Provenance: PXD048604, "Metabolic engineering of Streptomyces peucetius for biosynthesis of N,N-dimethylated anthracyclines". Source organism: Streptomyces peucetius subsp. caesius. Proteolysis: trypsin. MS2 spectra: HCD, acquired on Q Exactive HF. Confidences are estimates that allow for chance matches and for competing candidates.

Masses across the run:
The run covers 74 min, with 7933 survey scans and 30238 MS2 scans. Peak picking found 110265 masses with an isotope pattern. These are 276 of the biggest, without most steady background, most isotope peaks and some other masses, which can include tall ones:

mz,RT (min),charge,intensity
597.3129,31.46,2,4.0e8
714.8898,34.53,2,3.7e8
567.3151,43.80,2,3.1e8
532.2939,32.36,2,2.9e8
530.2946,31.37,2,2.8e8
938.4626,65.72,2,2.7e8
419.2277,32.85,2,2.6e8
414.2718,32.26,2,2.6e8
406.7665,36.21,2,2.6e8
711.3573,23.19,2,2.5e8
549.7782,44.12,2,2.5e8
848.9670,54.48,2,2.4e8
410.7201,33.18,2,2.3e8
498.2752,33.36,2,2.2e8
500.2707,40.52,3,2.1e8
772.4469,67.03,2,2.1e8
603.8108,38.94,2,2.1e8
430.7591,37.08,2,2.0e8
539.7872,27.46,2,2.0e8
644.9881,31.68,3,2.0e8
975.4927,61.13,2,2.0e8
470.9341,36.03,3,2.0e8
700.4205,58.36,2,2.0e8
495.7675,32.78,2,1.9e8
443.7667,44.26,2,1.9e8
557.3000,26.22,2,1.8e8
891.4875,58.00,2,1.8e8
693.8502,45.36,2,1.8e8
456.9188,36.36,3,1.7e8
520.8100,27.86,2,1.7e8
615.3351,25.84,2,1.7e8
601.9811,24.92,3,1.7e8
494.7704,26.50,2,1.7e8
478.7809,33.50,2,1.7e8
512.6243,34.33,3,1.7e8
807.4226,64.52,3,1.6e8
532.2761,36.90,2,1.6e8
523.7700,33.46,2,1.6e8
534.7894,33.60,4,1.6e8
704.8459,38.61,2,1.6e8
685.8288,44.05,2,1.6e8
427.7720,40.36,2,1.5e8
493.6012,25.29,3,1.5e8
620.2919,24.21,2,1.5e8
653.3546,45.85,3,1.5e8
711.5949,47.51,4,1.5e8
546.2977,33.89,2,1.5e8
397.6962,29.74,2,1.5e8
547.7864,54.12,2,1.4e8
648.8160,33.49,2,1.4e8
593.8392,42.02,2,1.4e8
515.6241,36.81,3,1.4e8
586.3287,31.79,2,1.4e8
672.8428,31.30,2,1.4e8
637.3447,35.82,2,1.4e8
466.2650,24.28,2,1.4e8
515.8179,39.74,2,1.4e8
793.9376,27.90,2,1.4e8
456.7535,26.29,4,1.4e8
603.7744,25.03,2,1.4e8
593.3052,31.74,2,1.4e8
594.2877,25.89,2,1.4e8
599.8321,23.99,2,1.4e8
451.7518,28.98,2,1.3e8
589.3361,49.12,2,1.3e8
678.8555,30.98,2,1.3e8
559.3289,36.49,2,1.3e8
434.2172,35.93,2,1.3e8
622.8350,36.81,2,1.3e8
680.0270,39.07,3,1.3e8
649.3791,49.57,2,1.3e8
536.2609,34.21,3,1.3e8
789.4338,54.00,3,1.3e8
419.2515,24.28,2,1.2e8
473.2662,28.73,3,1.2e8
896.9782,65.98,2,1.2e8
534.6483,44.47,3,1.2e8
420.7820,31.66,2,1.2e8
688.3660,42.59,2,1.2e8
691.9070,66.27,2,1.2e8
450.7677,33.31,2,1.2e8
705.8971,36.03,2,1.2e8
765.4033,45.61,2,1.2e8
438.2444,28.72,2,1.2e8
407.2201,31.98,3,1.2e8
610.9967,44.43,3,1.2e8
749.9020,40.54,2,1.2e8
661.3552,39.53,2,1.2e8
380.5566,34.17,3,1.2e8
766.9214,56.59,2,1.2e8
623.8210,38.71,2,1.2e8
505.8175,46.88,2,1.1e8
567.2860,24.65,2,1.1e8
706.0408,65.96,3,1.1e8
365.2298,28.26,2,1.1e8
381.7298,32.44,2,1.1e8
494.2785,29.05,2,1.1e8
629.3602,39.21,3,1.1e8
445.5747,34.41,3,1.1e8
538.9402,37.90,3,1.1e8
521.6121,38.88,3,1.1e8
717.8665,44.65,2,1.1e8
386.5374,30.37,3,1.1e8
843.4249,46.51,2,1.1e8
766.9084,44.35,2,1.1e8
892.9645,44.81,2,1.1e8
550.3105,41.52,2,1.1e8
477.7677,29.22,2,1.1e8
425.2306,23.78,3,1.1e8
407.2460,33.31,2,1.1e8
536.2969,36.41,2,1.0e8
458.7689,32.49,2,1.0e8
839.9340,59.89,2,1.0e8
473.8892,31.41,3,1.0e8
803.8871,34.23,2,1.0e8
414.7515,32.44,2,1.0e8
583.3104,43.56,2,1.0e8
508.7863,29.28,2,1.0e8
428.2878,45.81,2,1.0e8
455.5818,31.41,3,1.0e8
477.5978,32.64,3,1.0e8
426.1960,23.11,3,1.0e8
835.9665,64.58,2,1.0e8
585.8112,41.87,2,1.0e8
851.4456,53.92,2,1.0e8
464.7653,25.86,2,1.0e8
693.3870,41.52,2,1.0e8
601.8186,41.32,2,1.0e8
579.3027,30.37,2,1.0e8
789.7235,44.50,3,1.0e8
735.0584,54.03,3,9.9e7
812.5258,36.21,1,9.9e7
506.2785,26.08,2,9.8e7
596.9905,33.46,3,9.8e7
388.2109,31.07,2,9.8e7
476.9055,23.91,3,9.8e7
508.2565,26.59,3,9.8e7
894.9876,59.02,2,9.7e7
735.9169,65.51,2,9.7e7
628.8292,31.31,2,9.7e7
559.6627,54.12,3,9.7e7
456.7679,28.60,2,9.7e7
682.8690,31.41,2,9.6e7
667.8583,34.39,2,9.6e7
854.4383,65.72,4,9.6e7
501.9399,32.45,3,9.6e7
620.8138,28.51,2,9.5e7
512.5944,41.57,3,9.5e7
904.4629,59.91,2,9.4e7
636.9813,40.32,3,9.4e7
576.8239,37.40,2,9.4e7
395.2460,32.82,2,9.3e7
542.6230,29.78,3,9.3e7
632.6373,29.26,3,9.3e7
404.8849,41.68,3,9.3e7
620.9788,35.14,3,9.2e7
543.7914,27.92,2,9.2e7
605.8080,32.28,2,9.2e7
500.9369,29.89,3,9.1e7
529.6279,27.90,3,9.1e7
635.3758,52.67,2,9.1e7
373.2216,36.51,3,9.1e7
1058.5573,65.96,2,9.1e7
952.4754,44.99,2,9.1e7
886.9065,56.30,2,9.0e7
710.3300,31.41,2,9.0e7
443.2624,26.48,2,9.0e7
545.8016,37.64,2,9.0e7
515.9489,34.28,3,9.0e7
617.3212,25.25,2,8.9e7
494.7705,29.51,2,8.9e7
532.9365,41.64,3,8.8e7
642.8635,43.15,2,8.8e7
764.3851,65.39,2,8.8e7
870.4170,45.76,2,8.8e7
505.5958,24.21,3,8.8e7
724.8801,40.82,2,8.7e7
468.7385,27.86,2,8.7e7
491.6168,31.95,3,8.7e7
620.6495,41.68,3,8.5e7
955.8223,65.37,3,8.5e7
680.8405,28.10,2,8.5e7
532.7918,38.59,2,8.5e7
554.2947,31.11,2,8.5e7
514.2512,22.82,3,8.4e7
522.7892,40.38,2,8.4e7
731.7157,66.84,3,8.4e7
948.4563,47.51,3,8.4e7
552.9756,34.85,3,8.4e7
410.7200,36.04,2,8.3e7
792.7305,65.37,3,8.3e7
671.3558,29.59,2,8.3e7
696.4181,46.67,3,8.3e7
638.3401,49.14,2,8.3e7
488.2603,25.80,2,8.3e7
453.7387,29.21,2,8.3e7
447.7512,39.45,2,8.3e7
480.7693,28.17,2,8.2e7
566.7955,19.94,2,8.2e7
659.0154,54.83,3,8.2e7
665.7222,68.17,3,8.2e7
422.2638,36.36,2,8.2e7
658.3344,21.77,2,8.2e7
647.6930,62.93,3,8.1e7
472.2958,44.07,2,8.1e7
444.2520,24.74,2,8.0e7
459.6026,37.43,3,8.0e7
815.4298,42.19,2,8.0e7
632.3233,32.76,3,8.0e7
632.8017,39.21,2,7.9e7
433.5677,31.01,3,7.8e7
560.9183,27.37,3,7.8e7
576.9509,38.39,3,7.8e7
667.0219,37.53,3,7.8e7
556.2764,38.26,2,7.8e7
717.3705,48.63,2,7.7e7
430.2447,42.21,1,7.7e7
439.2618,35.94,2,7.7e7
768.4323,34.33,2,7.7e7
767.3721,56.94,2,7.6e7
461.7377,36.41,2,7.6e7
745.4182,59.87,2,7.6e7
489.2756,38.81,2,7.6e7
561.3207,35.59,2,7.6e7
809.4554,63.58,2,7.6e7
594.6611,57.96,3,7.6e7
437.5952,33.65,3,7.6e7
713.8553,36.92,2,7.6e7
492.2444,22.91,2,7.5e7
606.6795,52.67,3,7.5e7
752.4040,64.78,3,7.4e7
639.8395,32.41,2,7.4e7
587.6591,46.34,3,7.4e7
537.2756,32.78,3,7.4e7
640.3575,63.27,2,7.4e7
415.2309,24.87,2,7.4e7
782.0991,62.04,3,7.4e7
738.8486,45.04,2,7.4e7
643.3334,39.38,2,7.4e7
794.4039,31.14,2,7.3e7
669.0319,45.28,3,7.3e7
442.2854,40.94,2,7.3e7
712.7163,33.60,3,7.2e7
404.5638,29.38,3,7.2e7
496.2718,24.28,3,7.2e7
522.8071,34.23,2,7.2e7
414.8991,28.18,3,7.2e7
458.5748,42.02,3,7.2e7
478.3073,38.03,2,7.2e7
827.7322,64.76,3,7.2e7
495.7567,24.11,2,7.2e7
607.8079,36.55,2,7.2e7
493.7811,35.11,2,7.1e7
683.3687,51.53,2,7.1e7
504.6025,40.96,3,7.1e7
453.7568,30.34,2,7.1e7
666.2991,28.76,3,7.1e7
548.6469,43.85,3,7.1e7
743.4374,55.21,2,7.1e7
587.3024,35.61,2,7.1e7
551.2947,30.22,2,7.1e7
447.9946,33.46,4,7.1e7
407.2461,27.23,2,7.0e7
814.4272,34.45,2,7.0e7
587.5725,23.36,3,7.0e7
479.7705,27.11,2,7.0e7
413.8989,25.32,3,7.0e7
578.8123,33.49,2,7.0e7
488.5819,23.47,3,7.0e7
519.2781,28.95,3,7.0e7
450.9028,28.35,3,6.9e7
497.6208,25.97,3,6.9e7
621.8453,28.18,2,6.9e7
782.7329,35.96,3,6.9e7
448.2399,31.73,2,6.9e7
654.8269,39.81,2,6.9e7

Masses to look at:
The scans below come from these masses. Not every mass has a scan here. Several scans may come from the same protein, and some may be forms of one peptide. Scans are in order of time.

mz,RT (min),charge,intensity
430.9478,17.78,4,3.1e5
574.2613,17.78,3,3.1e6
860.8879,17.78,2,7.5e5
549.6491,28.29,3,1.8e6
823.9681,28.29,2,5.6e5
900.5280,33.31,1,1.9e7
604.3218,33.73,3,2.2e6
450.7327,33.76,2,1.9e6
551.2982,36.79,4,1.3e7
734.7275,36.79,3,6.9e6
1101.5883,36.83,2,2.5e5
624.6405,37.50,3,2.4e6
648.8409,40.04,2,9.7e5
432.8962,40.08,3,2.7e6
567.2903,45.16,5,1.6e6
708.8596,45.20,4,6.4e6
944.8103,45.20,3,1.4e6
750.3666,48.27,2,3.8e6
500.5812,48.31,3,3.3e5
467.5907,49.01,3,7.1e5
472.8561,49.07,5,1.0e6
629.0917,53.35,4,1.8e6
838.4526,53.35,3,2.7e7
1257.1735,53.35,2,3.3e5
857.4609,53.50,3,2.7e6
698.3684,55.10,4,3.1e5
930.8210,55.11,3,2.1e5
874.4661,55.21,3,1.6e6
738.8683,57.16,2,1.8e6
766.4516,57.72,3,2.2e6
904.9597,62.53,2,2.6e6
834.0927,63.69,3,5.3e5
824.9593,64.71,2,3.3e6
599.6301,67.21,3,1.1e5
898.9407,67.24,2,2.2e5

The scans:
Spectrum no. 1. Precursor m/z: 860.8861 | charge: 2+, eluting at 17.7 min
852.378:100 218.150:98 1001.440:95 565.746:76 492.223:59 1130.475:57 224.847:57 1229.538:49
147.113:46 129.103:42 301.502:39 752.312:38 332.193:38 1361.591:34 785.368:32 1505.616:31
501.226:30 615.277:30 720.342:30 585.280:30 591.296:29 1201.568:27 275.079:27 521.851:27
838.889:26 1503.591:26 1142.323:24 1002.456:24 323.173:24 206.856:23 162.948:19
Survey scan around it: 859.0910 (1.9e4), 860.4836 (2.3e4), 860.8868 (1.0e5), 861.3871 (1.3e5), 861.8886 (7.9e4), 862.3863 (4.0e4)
Fragment matches: 129.103 = y1-H2O | 147.113 = y1 | 218.150 = y2 | 275.079 = internal-C[Carbamidomethyl]N | 332.193 = y3 | 492.223 = y4 | 501.226 = b8^2 | 565.746 = b9^2 | 585.280 = b4 | 591.296 = y5 | 615.277 = b10^2 | 720.342 = y6 | 752.312 = b12^2 | 785.368 = b6 | 852.378 = p-NH3^2 | 1001.440 = b8 | 1130.475 = b9 | 1229.538 = b10
Matches:
1) RQYHAETDEVC[Carbamidomethyl]NAK, strong, 90%

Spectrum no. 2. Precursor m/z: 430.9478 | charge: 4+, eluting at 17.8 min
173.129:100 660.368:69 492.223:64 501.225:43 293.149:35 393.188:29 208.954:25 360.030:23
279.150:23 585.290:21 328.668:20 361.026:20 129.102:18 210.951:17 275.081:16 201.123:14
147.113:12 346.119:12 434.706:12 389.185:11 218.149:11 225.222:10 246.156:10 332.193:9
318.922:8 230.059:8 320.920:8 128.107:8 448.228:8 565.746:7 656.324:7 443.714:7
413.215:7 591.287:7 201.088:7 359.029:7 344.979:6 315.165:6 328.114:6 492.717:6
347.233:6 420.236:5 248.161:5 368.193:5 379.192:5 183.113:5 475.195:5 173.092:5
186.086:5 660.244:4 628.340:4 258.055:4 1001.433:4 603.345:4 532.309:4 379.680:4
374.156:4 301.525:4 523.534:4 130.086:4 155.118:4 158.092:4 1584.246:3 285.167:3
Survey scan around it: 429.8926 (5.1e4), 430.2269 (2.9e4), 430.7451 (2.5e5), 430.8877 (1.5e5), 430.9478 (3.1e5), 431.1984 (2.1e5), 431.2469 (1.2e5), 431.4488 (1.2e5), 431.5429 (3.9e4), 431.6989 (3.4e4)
The same neutral mass as scan 1, at another charge and at about the same time. Recurring here: scan 1's b8, b8^2, b9^2, y1, y2, y3, y4 and y5.
Fragment matches: 129.102 = y1-H2O | 130.086 = y1-NH3 | 147.113 = y1 | 158.092 = internal-NA-CO | 173.092 = internal-AE-CO | 186.086 = internal-NA | 201.088 = internal-AE | 201.123 = y2-NH3 | 218.149 = y2 | 275.081 = internal-C[Carbamidomethyl]N | 285.167 = b2 | 293.149 = b4^2 | 315.165 = y3-NH3 | 328.668 = b5^2 | 332.193 = y3 | 346.119 = internal-C[Carbamidomethyl]NA | 393.188 = b6^2 | 420.236 = a3 | 434.706 = b7-H2O^2 | 443.714 = b7^2 | 448.228 = b3 | 475.195 = y4-NH3 | 492.223 = y4 | 492.717 = b8-NH3^2 | 501.225 = b8^2 | 565.746 = b9^2 | 585.290 = b4 | 591.287 = y5 | 656.324 = b5 | 1001.433 = b8
Matches:
1) RQYHAETDEVC[Carbamidomethyl]NAK, very strong, 99%

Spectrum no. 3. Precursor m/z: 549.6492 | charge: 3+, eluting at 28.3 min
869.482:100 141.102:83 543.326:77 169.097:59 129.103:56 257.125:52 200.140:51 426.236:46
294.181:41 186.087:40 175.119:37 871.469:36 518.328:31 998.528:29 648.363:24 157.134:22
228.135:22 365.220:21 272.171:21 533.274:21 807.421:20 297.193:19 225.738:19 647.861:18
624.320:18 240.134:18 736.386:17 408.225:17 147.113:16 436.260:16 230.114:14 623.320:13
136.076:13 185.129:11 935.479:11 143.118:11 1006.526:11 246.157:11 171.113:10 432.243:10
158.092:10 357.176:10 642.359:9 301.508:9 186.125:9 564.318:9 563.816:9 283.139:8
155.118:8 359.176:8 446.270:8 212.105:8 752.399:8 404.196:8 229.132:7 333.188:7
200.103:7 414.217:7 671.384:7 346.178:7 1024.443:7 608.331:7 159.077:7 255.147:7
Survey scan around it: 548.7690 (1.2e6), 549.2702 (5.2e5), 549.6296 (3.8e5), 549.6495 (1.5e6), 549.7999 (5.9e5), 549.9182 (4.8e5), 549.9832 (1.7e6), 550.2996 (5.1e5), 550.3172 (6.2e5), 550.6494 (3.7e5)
Fragment matches: 157.134 = a2 | 158.092 = y1-NH3 | 175.119 = y1 | 185.129 = b2 | 240.134 = internal-APA | 272.171 = y5^2 | 297.193 = internal-PAK | 333.188 = y3 | 426.236 = y8-H2O^2 | 446.270 = y4 | 543.326 = y5 | 563.816 = y10^2 | 564.318 = y10^2 iso1 | 647.861 = y12^2 | 648.363 = y12^2 iso1 | 671.384 = y6 | 869.482 = y8 | 998.528 = y9
Matches:
1) LAPAPAKEPTQPLTGR, very strong, 99%

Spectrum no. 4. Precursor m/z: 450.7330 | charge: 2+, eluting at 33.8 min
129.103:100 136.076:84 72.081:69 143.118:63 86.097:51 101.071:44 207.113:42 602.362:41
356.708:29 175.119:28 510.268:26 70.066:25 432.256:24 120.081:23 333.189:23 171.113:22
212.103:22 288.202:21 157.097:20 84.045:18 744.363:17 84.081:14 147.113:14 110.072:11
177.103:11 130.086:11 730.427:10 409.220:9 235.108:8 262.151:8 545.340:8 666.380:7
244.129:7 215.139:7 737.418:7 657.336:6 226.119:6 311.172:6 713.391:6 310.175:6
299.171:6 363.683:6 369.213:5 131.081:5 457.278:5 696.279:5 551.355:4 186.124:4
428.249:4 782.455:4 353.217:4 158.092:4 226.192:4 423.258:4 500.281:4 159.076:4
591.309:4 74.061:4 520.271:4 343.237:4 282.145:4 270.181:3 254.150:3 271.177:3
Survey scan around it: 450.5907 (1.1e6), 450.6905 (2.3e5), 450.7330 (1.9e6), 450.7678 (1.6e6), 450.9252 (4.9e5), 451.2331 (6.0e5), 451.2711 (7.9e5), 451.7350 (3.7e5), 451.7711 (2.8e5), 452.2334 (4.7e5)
Fragment matches: 72.081 = immonium V | 74.061 = immonium T | 120.081 = immonium F | 129.103 = a2 | 136.076 = immonium Y | 157.097 = b2 | 158.092 = y1-NH3 | 175.119 = y1 | 226.119 = b3-H2O | 244.129 = b3 | 363.683 = y6-H2O^2 | 409.220 = y3 | 510.268 = y4 | 657.336 = y5 | 744.363 = y6
Matches:
1) GVSFTAYR, moderate, 75%
Protein: ABC transporter ATP-binding protein (OGH68_32830, A0ABY6IJ83), if the peptide is right
Likely also present: GLQGLVASR (2+, m/z 450.77): 171.113 = b2 | 262.151 = y2 | 299.171 = b3 | 333.189 = y3 | 432.256 = y4 | 545.340 = y5 | 602.362 = y6

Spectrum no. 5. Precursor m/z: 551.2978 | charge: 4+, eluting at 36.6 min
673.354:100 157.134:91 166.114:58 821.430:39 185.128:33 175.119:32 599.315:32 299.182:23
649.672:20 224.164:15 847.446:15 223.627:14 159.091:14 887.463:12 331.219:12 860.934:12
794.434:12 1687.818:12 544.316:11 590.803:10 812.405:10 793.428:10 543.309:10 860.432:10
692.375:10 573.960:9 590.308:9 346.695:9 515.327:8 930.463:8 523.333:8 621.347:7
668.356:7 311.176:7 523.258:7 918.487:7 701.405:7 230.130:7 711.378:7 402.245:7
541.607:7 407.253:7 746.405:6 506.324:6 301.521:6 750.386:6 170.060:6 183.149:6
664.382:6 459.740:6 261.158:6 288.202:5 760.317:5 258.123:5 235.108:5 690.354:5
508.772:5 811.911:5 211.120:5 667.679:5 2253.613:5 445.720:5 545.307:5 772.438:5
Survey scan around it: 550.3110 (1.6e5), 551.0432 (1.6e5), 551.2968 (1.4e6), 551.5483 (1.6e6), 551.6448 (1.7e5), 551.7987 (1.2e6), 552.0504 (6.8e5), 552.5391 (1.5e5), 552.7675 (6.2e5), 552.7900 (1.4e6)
Fragment matches: 157.134 = a2 | 166.114 = y2^2 | 175.119 = y1 | 185.128 = b2 | 223.627 = y3^2 | 299.182 = internal-AAR | 331.219 = y2 | 445.720 = y7^2 | 541.607 = y14^3 | 573.960 = y15^3 | 590.308 = y10-H2O^2 | 590.803 = y10-NH3^2 | 599.315 = y10^2 | 649.672 = y17^3 | 673.354 = y18^3 | 690.354 = y12-H2O^2 | 760.317 = y6-NH3 | 811.911 = y14^2 | 860.432 = y15^2 | 860.934 = y15^2 iso1
Matches:
1) ALAARPPQAEPPLLSEDDRR, strong, 90%

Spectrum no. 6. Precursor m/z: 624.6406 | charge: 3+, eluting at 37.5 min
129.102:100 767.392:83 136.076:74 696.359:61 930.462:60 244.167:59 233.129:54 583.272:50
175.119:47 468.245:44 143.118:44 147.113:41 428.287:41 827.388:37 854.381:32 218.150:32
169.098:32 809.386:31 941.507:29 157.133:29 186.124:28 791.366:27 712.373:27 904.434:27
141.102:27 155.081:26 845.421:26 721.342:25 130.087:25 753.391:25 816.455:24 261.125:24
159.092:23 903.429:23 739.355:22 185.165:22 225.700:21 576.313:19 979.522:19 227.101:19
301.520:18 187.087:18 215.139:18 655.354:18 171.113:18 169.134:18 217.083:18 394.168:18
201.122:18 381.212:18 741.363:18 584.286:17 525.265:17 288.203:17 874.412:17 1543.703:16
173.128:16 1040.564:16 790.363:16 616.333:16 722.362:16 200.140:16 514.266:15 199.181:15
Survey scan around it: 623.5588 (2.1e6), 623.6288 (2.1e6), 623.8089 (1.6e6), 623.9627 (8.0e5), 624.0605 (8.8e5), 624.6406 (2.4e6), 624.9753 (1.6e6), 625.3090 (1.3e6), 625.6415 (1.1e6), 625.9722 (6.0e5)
Fragment matches: 129.102 = y1-H2O | 130.087 = y1-NH3 | 136.076 = immonium Y | 147.113 = y1 | 200.140 = y2-H2O | 201.122 = y2-NH3 | 217.083 = a2 | 218.150 = y2 | 381.212 = y3 | 468.245 = y4 | 514.266 = y9^2 | 525.265 = b5-H2O | 583.272 = y5 | 696.359 = y6 | 767.392 = y7 | 827.388 = b9-H2O | 930.462 = y8
Matches:
1) EDGKLTGSGPYALDSYAK, very strong, 99%

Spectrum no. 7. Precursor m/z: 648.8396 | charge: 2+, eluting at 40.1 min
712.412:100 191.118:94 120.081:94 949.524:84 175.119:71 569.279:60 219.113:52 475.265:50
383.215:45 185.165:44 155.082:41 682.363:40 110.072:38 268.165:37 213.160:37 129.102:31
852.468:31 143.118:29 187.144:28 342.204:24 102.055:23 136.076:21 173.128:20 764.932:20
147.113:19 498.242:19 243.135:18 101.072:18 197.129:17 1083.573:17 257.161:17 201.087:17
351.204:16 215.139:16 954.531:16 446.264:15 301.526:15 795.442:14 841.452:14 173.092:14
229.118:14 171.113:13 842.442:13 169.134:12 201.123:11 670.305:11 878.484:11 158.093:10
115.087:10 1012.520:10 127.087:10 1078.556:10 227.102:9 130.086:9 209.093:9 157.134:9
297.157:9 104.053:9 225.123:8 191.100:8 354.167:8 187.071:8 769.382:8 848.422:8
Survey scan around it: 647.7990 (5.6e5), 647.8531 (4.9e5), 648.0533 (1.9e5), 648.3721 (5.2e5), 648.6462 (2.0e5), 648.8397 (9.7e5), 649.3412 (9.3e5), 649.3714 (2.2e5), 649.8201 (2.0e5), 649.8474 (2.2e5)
Fragment matches: 102.055 = immonium E | 110.072 = immonium H | 120.081 = immonium F | 127.087 = internal-PG-CO | 143.118 = internal-GL-CO | 155.082 = internal-PG | 158.093 = y1-NH3 | 171.113 = internal-GL | 175.119 = y1 | 187.071 = internal-AD | 191.118 = a2 | 209.093 = internal-EP-H2O | 219.113 = b2 | 227.102 = internal-EP | 268.165 = internal-PGL | 383.215 = y3 | 475.265 = y9^2 | 498.242 = y4 | 569.279 = y5 | 682.363 = y6 | 795.442 = y7 | 852.468 = y8 | 949.524 = y9 | 1078.556 = y10
Matches:
1) AFEPGLLADAHR, very strong, 99%
Protein: Mg-protoporphyrin IX chelatase (OGH68_08065, A0ABY6I6S7)

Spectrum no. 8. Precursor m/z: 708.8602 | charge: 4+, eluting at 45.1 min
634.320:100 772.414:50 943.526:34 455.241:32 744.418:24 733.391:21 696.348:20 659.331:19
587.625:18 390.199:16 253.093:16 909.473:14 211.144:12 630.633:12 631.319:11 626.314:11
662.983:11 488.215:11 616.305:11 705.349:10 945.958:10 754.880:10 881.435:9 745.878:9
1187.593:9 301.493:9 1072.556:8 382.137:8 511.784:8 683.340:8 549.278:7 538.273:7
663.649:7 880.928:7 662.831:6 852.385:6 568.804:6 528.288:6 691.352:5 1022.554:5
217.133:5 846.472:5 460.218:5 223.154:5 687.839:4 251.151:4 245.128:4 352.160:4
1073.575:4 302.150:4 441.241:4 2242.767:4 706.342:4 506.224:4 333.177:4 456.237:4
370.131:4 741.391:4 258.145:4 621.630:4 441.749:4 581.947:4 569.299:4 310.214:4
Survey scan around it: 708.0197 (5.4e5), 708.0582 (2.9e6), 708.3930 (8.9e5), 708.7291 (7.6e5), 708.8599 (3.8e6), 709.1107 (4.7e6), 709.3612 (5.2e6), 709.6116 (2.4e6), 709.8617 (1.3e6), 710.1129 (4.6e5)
Fragment matches: 211.144 = internal-PI | 217.133 = internal-PF-CO | 223.154 = internal-IH-CO | 245.128 = internal-PF | 251.151 = internal-IH | 253.093 = internal-HD | 258.145 = y2-H2O | 302.150 = internal-PFG | 310.214 = internal-PIV | 333.177 = y3 | 352.160 = internal-VHD | 382.137 = internal-HDE | 390.199 = y4 | 455.241 = b8^2 | 488.215 = internal-PFGGE | 511.784 = b9^2 | 528.288 = b5 | 549.278 = b15^3 | 568.804 = b10^2 | 587.625 = b16^3 | 616.305 = y6-H2O | 626.314 = b11^2 | 630.633 = b17^3 | 634.320 = y6 | 659.331 = b6 | 662.831 = y12^2 | 662.983 = b18^3 | 696.348 = b13-H2O^2 | 705.349 = b13^2 | 733.391 = y7 | 744.418 = a7 | 745.878 = b14-H2O^2 | 754.880 = b14^2 | 772.414 = b7 | 846.472 = y8 | 880.928 = b16^2 | 881.435 = b16^2 iso1 | 909.473 = b8 | 943.526 = y9 | 1022.554 = b9 | 1072.556 = y10 | 1187.593 = y11
Matches:
1) RVNTGMIHINDGTVHDEPIVPFGGEK, very strong, 99%

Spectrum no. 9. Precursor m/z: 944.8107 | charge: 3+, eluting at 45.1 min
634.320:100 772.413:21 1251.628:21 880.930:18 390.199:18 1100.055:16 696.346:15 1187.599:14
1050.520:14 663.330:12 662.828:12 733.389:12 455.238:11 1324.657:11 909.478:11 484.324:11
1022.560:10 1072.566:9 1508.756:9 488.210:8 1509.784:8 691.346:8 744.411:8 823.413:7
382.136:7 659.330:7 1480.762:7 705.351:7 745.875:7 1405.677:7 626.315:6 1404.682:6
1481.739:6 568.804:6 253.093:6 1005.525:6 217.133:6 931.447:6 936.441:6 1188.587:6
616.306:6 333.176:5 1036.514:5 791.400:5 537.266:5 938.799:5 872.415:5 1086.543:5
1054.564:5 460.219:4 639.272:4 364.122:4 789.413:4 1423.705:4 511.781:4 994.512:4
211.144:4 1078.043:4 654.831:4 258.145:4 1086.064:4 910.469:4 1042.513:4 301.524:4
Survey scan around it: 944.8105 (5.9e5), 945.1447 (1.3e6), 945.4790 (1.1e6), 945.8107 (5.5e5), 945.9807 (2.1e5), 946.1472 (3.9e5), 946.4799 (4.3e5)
Same neutral mass as scan 8, at another charge and at about the same time. Shared peaks include scan 8's b16^2, y3, y4, y6, y7, y10, y11 and y12^2.
Fragment matches: 211.144 = internal-PI | 253.093 = internal-HD | 258.145 = y2-H2O | 333.176 = y3 | 364.122 = internal-HDE-H2O | 382.136 = internal-HDE | 390.199 = y4 | 455.238 = b8^2 | 511.781 = b9^2 | 537.266 = y5 | 568.804 = b10^2 | 616.306 = y6-H2O | 626.315 = b11^2 | 634.320 = y6 | 654.831 = b12^2 | 659.330 = b6 | 662.828 = y12^2 | 663.330 = y12^2 iso1 | 696.346 = b13-H2O^2 | 705.351 = b13^2 | 733.389 = y7 | 745.875 = b14-H2O^2 | 772.413 = b7 | 791.400 = y15^2 | 823.413 = b15^2 | 872.415 = b16-NH3^2 | 880.930 = b16^2 | 909.478 = b8 | 936.441 = b17-H2O^2 | 938.799 = p-H2O^3 | 1005.525 = b9-NH3 | 1022.560 = b9 | 1050.520 = b19^2 | 1054.564 = y10-H2O | 1072.566 = y10 | 1100.055 = b20^2 | 1187.599 = y11 | 1251.628 = b11 | 1324.657 = y12 | 1423.705 = y13 | 1480.762 = a14 | 1508.756 = b14
Matches:
1) RVNTGMIHINDGTVHDEPIVPFGGEK, very strong, 99%

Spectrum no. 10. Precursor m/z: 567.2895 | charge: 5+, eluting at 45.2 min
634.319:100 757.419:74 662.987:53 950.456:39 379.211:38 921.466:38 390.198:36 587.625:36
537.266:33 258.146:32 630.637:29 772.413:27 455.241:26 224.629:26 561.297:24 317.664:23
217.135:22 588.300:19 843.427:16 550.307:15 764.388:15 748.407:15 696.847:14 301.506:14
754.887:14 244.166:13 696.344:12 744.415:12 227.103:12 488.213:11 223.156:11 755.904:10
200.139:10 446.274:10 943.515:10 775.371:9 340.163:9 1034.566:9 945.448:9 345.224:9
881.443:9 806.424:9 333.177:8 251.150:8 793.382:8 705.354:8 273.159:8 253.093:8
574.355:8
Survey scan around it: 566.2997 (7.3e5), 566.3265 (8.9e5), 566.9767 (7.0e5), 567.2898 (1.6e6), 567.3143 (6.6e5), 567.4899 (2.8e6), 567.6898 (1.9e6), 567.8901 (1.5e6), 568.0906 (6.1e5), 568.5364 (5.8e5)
Same neutral mass as scan 8, in a different charge state and at about the same time. The peaks in common include that scan's b14^2, b16^3, b17^3, b18^3, y3, y4, y6 and y9.
Fragment matches: 223.156 = internal-IH-CO | 227.103 = internal-EP | 251.150 = internal-IH | 253.093 = internal-HD | 258.146 = y2-H2O | 317.664 = y6^2 | 333.177 = y3 | 390.198 = y4 | 455.241 = b8^2 | 488.213 = internal-PFGGE | 537.266 = y5 | 587.625 = b16^3 | 630.637 = b17^3 | 634.319 = y6 | 662.987 = b18^3 | 696.344 = b13-H2O^2 | 696.847 = b13-H2O^2 iso1 | 705.354 = b13^2 | 744.415 = a7 | 754.887 = b14^2 | 772.413 = b7 | 943.515 = y9 | 945.448 = b17^2
Matches:
1) RVNTGMIHINDGTVHDEPIVPFGGEK, strong, 90%
Likely also present: IGDGKVWSVPVDTAVR (3+, m/z 566.98): 345.224 = y3 | 446.274 = y4 | 561.297 = y5 | 757.419 = y7

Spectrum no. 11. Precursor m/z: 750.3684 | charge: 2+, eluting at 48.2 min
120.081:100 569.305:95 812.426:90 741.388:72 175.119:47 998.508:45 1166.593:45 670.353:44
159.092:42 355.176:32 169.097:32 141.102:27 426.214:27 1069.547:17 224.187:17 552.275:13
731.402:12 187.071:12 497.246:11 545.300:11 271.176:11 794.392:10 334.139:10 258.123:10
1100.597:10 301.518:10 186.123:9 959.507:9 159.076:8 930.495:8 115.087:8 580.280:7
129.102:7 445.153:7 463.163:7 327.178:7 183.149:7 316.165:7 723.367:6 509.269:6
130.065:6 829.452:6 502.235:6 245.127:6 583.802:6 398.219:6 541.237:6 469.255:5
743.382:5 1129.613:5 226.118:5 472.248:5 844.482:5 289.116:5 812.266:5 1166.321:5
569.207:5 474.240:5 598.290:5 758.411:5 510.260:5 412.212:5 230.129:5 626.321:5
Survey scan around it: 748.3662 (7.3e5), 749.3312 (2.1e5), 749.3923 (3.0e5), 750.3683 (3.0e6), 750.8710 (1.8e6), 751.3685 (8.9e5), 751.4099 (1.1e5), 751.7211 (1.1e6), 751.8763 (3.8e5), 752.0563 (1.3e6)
Fragment matches: 120.081 = immonium F | 141.102 = internal-PA-CO | 159.076 = a2 | 159.092 = immonium W | 169.097 = internal-PA | 175.119 = y1 | 187.071 = b2 | 230.129 = internal-AW-CO | 245.127 = internal-FP | 258.123 = internal-AW | 316.165 = internal-AFP | 334.139 = b3 | 355.176 = internal-PAW | 426.214 = internal-PAWA | 472.248 = y4 | 502.235 = b5 | 552.275 = y5-NH3 | 569.305 = y5 | 583.802 = y11^2 | 670.353 = y6 | 741.388 = y7 | 812.426 = y8 | 998.508 = y9 | 1069.547 = y10 | 1166.593 = y11
Matches:
1) DAFPAWAATPPAER, very strong, 99%

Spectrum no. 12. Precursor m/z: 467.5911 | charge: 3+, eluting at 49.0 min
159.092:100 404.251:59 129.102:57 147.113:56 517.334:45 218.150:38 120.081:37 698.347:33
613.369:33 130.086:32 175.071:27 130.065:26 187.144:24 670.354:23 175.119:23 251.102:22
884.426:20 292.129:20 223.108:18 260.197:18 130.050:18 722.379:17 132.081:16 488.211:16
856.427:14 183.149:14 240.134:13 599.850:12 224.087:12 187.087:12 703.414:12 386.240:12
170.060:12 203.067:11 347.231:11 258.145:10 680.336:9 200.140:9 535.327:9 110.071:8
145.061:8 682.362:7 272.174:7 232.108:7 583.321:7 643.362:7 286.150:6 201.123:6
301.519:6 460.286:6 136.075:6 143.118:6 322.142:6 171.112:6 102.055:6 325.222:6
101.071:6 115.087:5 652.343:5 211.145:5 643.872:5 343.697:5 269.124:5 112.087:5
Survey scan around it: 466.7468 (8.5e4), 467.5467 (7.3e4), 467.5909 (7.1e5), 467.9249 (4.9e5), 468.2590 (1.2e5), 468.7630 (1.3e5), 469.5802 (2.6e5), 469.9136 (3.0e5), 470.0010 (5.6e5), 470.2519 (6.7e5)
Fragment matches: 102.055 = immonium E | 112.087 = immonium R-NH3 | 129.102 = y1-H2O | 130.086 = y1-NH3 | 143.118 = internal-LG-CO | 145.061 = internal-GS | 147.113 = y1 | 159.092 = immonium W | 171.112 = internal-LG | 175.071 = a2 | 183.149 = internal-PL-CO | 201.123 = internal-SL | 203.067 = b2 | 211.145 = internal-PL | 240.134 = internal-LGS-H2O | 258.145 = internal-LGS | 260.197 = y2 | 286.150 = internal-ER | 343.697 = y6-NH3^2 | 347.231 = y3 | 386.240 = y4-H2O | 404.251 = y4 | 488.211 = b4 | 517.334 = y5 | 535.327 = y9^2 | 599.850 = y10^2 | 643.362 = y11^2 | 670.354 = a6 | 680.336 = b6-H2O | 698.347 = b6 | 703.414 = y6 | 856.427 = a7 | 884.426 = b7
Matches:
1) DSERPLWLGSLK, very strong, 99%

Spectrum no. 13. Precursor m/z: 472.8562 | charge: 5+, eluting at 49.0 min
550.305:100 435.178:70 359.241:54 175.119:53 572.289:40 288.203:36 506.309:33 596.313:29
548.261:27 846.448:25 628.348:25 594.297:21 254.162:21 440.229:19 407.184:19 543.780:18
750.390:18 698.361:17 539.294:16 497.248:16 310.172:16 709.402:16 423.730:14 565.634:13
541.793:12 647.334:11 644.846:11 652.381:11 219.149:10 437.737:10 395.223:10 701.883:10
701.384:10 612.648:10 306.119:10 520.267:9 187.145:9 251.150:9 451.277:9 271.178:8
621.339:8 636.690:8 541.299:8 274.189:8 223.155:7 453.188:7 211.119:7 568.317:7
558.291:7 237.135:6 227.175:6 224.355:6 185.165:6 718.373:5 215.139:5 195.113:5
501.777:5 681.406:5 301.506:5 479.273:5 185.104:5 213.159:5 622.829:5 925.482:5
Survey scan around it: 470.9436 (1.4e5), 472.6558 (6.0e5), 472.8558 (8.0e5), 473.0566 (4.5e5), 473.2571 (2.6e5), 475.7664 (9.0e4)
Fragment matches: -
Matches: no reliable match

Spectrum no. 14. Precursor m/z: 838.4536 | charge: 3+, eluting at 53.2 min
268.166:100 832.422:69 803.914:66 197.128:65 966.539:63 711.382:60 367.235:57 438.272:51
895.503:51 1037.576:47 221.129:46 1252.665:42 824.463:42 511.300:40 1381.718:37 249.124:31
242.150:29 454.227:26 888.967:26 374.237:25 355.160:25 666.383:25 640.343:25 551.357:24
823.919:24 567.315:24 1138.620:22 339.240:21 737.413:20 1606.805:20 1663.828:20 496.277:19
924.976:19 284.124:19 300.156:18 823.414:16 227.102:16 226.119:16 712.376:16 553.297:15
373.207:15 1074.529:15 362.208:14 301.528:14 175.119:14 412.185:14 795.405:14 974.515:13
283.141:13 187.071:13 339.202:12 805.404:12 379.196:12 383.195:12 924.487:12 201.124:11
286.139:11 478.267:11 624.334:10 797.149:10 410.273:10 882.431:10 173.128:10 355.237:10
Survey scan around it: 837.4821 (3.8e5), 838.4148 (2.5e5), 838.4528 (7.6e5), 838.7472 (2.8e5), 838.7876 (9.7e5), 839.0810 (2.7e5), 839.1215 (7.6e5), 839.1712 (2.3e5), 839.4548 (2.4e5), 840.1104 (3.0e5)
Fragment matches: 187.071 = internal-GE | 197.128 = internal-PV | 226.119 = internal-PGA | 227.102 = internal-EP | 242.150 = internal-AVA | 268.166 = internal-PVA | 283.141 = internal-GPGA | 284.124 = internal-GEP | 300.156 = b3 | 339.202 = internal-ALGP | 355.160 = internal-PGAE | 355.237 = internal-AVAL | 367.235 = internal-PVAV | 374.237 = y4 | 379.196 = b4-H2O | 383.195 = internal-GEPV | 438.272 = internal-PVAVA | 478.267 = b5-H2O | 496.277 = b5 | 511.300 = y5 | 551.357 = internal-PVAVAL | 567.315 = b6 | 640.343 = y6 | 666.383 = b7 | 711.382 = y7 | 737.413 = b8 | 795.405 = y17-NH3^2 | 803.914 = y17^2 | 823.414 = y18-H2O^2 | 823.919 = y18-NH3^2 | 824.463 = y8 | 832.422 = y18^2 | 888.967 = y19^2 | 895.503 = y9 | 924.487 = y20^2 | 966.539 = y10 | 1037.576 = y11 | 1138.620 = y12 | 1252.665 = y13 | 1381.718 = y14 | 1606.805 = y17 | 1663.828 = y18
Matches:
1) IGEPVAVALGPGAENTAAALAEHGAVK, very strong, 99%

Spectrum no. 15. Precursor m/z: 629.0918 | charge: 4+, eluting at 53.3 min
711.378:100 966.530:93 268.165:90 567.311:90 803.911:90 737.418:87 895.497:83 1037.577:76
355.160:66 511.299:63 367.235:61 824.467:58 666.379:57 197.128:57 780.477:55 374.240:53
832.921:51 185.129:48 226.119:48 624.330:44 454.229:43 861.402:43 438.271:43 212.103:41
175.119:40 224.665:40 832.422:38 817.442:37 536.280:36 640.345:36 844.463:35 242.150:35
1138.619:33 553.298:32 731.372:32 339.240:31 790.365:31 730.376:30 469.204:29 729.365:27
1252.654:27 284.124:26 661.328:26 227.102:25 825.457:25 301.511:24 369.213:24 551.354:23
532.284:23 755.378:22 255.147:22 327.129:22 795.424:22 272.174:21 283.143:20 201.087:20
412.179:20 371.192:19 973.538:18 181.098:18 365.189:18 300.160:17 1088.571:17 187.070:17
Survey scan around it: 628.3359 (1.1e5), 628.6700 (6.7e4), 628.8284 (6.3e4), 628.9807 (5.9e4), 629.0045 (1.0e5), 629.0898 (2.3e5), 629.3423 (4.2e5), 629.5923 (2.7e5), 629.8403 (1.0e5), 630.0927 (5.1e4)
The same neutral mass as scan 14, in a different charge state and at about the same time. The peaks in common include scan 14's y8, y9, y10, y11, y12, y13, y17^2 and y18^2.
Fragment matches: 185.129 = internal-AL | 187.070 = internal-GE | 197.128 = internal-PV | 201.087 = internal-AE | 212.103 = internal-GPG | 226.119 = internal-PGA | 227.102 = internal-EP | 242.150 = internal-AVA | 268.165 = internal-PVA | 284.124 = internal-GEP | 300.160 = b3 | 355.160 = internal-PGAE | 367.235 = internal-PVAV | 374.240 = y4 | 438.271 = internal-PVAVA | 469.204 = internal-PGAEN | 511.299 = y5 | 536.280 = y17^3 | 551.354 = internal-PVAVAL | 567.311 = b6 | 640.345 = y6 | 666.379 = b7 | 711.378 = y7 | 737.418 = b8 | 755.378 = y16^2 | 803.911 = y17^2 | 824.467 = y8 | 832.422 = y18^2 | 832.921 = y18^2 iso1 | 895.497 = y9 | 966.530 = y10 | 1037.577 = y11 | 1138.619 = y12 | 1252.654 = y13
Matches:
1) IGEPVAVALGPGAENTAAALAEHGAVK, very strong, 99%

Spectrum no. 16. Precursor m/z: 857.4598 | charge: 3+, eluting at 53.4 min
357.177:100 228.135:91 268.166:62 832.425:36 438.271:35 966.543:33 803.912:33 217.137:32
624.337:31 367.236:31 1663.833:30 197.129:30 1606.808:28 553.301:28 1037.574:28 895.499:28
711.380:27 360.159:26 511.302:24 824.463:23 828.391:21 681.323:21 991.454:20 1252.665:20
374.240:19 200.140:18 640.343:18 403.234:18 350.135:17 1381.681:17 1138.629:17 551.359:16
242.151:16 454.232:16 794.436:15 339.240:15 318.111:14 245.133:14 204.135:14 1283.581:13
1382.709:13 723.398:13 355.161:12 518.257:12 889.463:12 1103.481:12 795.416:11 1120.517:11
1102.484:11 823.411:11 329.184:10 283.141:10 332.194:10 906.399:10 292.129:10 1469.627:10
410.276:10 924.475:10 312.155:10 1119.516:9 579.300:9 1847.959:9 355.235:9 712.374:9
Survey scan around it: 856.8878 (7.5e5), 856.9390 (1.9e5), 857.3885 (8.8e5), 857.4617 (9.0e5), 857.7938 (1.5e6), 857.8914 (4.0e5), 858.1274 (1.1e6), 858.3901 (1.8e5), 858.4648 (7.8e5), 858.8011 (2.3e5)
Against scan 14, this peptide measures about 57.02 Da heavier. The peaks in common include that scan's y11, y12, y13, y17, y17^2, y18, y18^2 and y20^2. Shifted by that mass: that scan's b3 to 357.177, b5 to 553.301, b6 to 624.337, b7 to 723.398, b8 to 794.436.
Fragment matches: 197.129 = internal-PV | 200.140 = a2 | 228.135 = b2 | 242.151 = internal-AVA | 268.166 = internal-PVA | 283.141 = internal-GPGA | 329.184 = a3 | 355.161 = internal-PGAE | 355.235 = internal-AVAL | 357.177 = b3 | 367.236 = internal-PVAV | 374.240 = y4 | 438.271 = internal-PVAVA | 454.232 = b4 | 511.302 = y5 | 551.359 = internal-PVAVAL | 553.301 = b5 | 624.337 = b6 | 640.343 = y6 | 711.380 = y7 | 723.398 = b7 | 794.436 = b8 | 803.912 = y17^2 | 823.411 = y18-H2O^2 | 824.463 = y8 | 832.425 = y18^2 | 895.499 = y9 | 924.475 = y20^2 | 966.543 = y10 | 1037.574 = y11 | 1138.629 = y12 | 1252.665 = y13 | 1606.808 = y17 | 1663.833 = y18 | 1847.959 = y20
Matches:
1) [Carbamidomethyl]-IGEPVAVALGPGAENTAAALAEHGAVK, moderate, 75%

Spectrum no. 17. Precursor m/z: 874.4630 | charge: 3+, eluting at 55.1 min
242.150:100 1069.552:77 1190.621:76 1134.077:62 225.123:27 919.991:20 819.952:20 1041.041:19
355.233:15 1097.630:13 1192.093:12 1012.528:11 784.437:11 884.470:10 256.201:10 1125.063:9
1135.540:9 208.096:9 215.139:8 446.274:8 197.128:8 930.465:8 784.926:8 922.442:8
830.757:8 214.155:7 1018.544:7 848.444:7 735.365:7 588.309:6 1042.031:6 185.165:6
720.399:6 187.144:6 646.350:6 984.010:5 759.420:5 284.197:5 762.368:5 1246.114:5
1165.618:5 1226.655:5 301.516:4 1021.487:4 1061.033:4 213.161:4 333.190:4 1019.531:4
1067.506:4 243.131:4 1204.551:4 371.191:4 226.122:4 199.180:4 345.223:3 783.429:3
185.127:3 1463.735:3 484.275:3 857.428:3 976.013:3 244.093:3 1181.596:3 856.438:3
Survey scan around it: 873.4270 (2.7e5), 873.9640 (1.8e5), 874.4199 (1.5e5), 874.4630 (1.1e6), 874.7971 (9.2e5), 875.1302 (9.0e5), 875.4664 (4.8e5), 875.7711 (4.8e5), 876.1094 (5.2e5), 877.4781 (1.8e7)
Fragment matches: 185.127 = internal-LA | 214.155 = a2 | 225.123 = b2-NH3 | 242.150 = b2 | 244.093 = internal-EGG | 284.197 = internal-GLL | 333.190 = y3 | 355.233 = b3 | 371.191 = internal-QLE | 446.274 = y4 | 484.275 = b4 | 646.350 = y6 | 720.399 = y14^2 | 784.437 = y16^2 | 819.952 = y17^2 | 884.470 = y18^2 | 919.991 = y19^2 | 984.010 = y20^2 | 1012.528 = y21^2 | 1041.041 = y22^2 | 1061.033 = y23-NH3^2 | 1069.552 = y23^2 | 1097.630 = y11 | 1125.063 = y24-H2O^2 | 1134.077 = y24^2 | 1181.596 = y25-H2O^2 | 1190.621 = y25^2 | 1226.655 = y12 | 1246.114 = y26-NH3^2
Matches:
1) LQLEGGGQAEAGAGREPAGLLAELSAR, very strong, 99%

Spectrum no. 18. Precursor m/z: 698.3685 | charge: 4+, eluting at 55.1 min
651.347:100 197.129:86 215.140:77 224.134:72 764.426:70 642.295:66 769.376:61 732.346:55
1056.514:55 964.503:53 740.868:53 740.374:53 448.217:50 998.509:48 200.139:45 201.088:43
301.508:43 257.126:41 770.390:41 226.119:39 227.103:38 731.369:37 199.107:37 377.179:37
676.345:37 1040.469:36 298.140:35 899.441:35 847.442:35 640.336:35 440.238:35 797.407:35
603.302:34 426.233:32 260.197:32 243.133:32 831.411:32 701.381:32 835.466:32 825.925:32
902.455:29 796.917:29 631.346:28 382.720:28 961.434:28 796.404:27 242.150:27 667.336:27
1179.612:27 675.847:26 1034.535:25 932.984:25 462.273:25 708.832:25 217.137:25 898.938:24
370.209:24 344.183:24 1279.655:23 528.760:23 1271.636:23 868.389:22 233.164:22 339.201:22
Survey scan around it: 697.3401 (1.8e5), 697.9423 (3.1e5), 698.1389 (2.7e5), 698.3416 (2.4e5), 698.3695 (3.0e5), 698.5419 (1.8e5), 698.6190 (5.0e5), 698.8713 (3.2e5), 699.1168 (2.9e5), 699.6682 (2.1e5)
Fragment matches: 200.139 = b2 | 260.197 = y2 | 462.273 = y4 | 640.336 = y12^2 | 667.336 = y13-NH3^2 | 675.847 = y13^2 | 676.345 = y13^2 iso1 | 701.381 = b7 | 731.369 = y14-H2O^2 | 740.374 = y14^2 | 796.917 = y15^2 | 847.442 = y16^2 | 998.509 = b10 | 1034.535 = y9 | 1279.655 = y12
Matches:
1) AKTVDVSPEAVTIEATGSSDKLEAMLK, strong, 90%
Protein: Acetolactate synthase small subunit (ilvN, A0ABY6ICI3)

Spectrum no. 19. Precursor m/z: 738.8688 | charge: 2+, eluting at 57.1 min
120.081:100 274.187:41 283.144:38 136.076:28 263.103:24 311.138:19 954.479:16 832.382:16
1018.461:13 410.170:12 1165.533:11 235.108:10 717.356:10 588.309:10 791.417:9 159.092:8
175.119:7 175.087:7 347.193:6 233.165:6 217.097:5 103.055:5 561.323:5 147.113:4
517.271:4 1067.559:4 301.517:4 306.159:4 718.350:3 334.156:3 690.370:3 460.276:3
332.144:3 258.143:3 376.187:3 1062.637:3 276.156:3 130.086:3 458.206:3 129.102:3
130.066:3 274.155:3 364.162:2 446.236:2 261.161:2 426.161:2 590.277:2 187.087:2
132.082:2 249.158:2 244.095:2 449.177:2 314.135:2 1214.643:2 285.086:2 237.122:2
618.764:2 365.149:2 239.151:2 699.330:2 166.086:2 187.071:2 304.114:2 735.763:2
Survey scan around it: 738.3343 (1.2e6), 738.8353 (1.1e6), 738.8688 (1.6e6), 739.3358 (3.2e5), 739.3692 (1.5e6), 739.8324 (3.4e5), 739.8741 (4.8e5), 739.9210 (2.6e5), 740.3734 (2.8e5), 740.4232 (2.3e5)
Fragment matches: 120.081 = immonium F | 129.102 = y1-H2O | 130.086 = y1-NH3 | 136.076 = immonium Y | 147.113 = y1 | 233.165 = internal-FL-CO | 235.108 = a2 | 258.143 = y2-H2O | 261.161 = internal-FL | 263.103 = b2 | 276.156 = y2 | 314.135 = internal-TET-H2O | 332.144 = internal-TET | 347.193 = y3 | 376.187 = internal-DFL | 410.170 = b3 | 460.276 = y4 | 561.323 = y5 | 690.370 = y6 | 791.417 = y7 | 954.479 = y8 | 1067.559 = y9 | 1214.643 = y10
Matches:
1) FDFLYTETLAEK, very strong, 99%
Likely also present: FYFWDEAAGDVR (2+, m/z 738.33): 175.119 = y1 | 274.187 = y2 | 311.138 = b2 | 446.236 = y4 | 458.206 = b3 | 517.271 = y5 | 588.309 = y6 | 717.356 = y7 | 832.382 = y8 | 1018.461 = y9 | 1165.533 = y10

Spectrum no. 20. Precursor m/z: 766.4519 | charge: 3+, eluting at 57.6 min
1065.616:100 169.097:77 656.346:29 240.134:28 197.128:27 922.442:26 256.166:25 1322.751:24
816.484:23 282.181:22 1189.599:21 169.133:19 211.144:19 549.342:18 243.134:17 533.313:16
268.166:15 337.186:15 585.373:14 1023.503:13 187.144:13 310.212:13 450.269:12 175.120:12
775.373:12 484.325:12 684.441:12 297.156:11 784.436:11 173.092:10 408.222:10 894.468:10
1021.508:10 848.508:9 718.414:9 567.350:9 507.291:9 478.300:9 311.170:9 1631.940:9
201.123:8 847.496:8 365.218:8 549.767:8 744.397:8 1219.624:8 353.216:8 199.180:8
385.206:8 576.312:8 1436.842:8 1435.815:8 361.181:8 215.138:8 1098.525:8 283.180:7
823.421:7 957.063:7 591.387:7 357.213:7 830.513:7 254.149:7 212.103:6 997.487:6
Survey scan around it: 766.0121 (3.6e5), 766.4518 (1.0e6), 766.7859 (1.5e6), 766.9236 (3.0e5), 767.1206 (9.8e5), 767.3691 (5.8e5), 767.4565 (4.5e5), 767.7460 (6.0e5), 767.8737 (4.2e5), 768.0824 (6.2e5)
Fragment matches: 175.120 = y1 | 240.134 = internal-PAA | 256.166 = b3 | 268.166 = internal-VPA | 282.181 = internal-PAL | 310.212 = internal-LPV | 311.170 = internal-PAAA | 357.213 = a4 | 385.206 = b4 | 478.300 = internal-PALPV | 533.313 = y12^2 | 567.350 = internal-PVIGTV | 591.387 = internal-PALPVI | 656.346 = y8 | 718.414 = y16^2 | 784.436 = y9 | 816.484 = y18^2 | 957.063 = y21^2 | 1065.616 = y12 | 1322.751 = y15 | 1435.815 = y16 | 1631.940 = y18
Matches:
1) AALEPALPVIGTVPAIKPAAAGGGR, strong, 90%
Likely also present: ATGDPAVFWLDEGR (2+, m/z 767.37): 173.092 = b2 | 361.181 = y3 | 775.373 = y6 | 922.442 = y7 | 1021.508 = y8 | 1189.599 = y10

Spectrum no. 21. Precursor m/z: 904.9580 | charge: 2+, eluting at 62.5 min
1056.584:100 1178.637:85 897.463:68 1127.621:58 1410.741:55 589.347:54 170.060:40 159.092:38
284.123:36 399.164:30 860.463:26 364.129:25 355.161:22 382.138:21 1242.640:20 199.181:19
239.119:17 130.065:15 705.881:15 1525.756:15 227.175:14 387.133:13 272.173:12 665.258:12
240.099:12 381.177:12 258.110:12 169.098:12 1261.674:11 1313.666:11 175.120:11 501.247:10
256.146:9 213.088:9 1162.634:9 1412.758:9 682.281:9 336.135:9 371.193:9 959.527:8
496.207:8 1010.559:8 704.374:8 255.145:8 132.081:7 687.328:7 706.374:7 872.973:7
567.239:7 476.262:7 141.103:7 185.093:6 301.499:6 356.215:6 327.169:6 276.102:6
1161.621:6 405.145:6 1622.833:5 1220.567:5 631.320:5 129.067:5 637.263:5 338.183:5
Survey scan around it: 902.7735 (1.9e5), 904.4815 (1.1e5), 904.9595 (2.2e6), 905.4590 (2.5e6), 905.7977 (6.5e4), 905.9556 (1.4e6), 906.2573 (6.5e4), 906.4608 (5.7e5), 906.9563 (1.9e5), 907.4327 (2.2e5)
Fragment matches: 141.103 = internal-PA-CO | 159.092 = immonium W | 169.098 = internal-PA | 175.120 = y1 | 185.093 = internal-PD-CO | 213.088 = internal-PD | 255.145 = y2-NH3 | 256.146 = a2 | 258.110 = internal-ADA | 272.173 = y2 | 284.123 = internal-DPA | 355.161 = internal-PADA | 371.193 = internal-VGVD | 381.177 = internal-PDPA | 399.164 = b3 | 476.262 = y4 | 496.207 = internal-PDPAD | 567.239 = internal-PDPADA | 589.347 = y5 | 682.281 = b6 | 704.374 = y6 | 705.881 = y14^2 | 860.463 = y8 | 959.527 = y9 | 1056.584 = y10 | 1127.621 = y11 | 1220.567 = b12 | 1242.640 = y12 | 1313.666 = y13 | 1410.741 = y14 | 1525.756 = y15 | 1622.833 = y16
Matches:
1) WPDPADAPVGVDLGFPR, very strong, 99%

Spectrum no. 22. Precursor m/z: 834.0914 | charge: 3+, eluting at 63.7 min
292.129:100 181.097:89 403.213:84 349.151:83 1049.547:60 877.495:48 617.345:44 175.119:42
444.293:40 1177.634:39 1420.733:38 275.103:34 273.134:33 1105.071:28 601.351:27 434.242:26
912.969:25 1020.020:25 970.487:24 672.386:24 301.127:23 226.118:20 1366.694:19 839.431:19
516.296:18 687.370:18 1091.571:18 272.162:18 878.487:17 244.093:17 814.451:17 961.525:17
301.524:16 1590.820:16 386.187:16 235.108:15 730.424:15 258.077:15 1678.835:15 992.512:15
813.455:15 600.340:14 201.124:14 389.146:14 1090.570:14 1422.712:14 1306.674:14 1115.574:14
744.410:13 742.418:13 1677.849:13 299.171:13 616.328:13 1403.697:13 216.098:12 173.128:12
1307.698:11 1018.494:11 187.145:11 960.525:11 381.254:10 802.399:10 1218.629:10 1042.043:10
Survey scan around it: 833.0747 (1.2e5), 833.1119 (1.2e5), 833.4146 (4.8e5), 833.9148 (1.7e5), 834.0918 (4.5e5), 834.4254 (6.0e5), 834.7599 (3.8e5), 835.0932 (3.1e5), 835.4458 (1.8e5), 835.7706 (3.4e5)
Fragment matches: 175.119 = y1 | 216.098 = internal-NE-CO | 235.108 = internal-FS | 244.093 = internal-NE | 275.103 = b2-NH3 | 292.129 = b2 | 299.171 = internal-QGI | 349.151 = b3 | 386.187 = y3-NH3 | 403.213 = y3 | 516.296 = y4 | 617.345 = y5 | 730.424 = y6 | 839.431 = y15^2 | 877.495 = y7 | 912.969 = y16^2 | 970.487 = y17^2 | 992.512 = y8 | 1020.020 = y18^2 | 1049.547 = y9 | 1105.071 = y20^2 | 1177.634 = y10 | 1306.674 = y11 | 1403.697 = y12-NH3 | 1420.733 = y12 | 1590.820 = y14 | 1677.849 = y15
Matches:
1) YQGIVDFSGINEKGDFITLPMR, very strong, 99%
Protein: ABC transporter ATP-binding protein (OGH68_32830, A0ABY6IJ83)

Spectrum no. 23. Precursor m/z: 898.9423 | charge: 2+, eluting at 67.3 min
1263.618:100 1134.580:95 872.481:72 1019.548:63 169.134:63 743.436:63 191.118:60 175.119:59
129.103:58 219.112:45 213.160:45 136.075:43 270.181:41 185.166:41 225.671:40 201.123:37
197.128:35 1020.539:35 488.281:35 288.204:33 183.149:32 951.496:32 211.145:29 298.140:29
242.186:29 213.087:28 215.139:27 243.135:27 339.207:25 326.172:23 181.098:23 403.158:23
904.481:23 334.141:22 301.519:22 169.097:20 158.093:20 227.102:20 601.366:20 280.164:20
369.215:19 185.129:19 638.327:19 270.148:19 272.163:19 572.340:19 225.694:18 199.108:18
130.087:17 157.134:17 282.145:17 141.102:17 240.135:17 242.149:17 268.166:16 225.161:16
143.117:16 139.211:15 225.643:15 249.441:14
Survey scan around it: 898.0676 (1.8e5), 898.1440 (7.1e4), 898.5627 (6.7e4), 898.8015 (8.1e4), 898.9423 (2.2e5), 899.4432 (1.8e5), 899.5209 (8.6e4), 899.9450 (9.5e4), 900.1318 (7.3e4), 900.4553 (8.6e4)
Fragment matches: 158.093 = y1-NH3 | 175.119 = y1 | 191.118 = a2 | 219.112 = b2 | 288.204 = y2 | 334.141 = b3 | 403.158 = b4-H2O | 488.281 = y4 | 601.366 = y5 | 743.436 = y7 | 872.481 = y8 | 1019.548 = y9 | 1134.580 = y10 | 1263.618 = y11
Matches:
1) AFDSLEDFEAAIAELR, very strong, 99%
Protein: Transcriptional repressor NrdR (nrdR, A0ABY6ICZ7)

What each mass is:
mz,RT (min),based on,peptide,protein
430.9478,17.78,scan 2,RQYHAETDEVC[Carbamidomethyl]NAK,-
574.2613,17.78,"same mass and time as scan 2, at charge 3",RQYHAETDEVC[Carbamidomethyl]NAK,-
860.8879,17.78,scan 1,RQYHAETDEVC[Carbamidomethyl]NAK,-
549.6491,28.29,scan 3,LAPAPAKEPTQPLTGR,-
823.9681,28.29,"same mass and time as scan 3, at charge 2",LAPAPAKEPTQPLTGR,-
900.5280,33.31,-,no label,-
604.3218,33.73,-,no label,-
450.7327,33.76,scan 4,GVSFTAYR (uncertain),"ABC transporter ATP-binding protein (A0ABY6IJ83), if the peptide is right"
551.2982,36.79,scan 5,ALAARPPQAEPPLLSEDDRR,-
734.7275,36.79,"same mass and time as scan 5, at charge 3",ALAARPPQAEPPLLSEDDRR,-
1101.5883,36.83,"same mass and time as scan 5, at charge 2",ALAARPPQAEPPLLSEDDRR,-
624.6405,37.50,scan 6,EDGKLTGSGPYALDSYAK,-
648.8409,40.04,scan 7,AFEPGLLADAHR,Mg-protoporphyrin IX chelatase (A0ABY6I6S7)
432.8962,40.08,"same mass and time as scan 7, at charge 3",AFEPGLLADAHR,Mg-protoporphyrin IX chelatase (A0ABY6I6S7)
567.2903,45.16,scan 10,RVNTGMIHINDGTVHDEPIVPFGGEK,-
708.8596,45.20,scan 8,RVNTGMIHINDGTVHDEPIVPFGGEK,-
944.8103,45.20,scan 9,RVNTGMIHINDGTVHDEPIVPFGGEK,-
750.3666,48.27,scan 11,DAFPAWAATPPAER,-
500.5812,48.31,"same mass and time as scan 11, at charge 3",DAFPAWAATPPAER,-
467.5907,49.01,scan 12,DSERPLWLGSLK,-
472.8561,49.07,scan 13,no label,-
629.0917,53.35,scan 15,IGEPVAVALGPGAENTAAALAEHGAVK,-
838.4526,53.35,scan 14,IGEPVAVALGPGAENTAAALAEHGAVK,-
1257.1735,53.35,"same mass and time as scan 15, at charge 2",IGEPVAVALGPGAENTAAALAEHGAVK,-
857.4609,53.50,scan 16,[Carbamidomethyl]-IGEPVAVALGPGAENTAAALAEHGAVK (uncertain),-
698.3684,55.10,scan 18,AKTVDVSPEAVTIEATGSSDKLEAMLK,ilvN
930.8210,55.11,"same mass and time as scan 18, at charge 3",AKTVDVSPEAVTIEATGSSDKLEAMLK,ilvN
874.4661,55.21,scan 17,LQLEGGGQAEAGAGREPAGLLAELSAR,-
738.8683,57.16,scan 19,FDFLYTETLAEK,-
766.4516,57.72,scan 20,AALEPALPVIGTVPAIKPAAAGGGR,-
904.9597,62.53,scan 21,WPDPADAPVGVDLGFPR,-
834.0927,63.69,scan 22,YQGIVDFSGINEKGDFITLPMR,ABC transporter ATP-binding protein (A0ABY6IJ83)
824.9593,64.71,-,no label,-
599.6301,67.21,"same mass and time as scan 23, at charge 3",AFDSLEDFEAAIAELR,nrdR
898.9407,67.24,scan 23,AFDSLEDFEAAIAELR,nrdR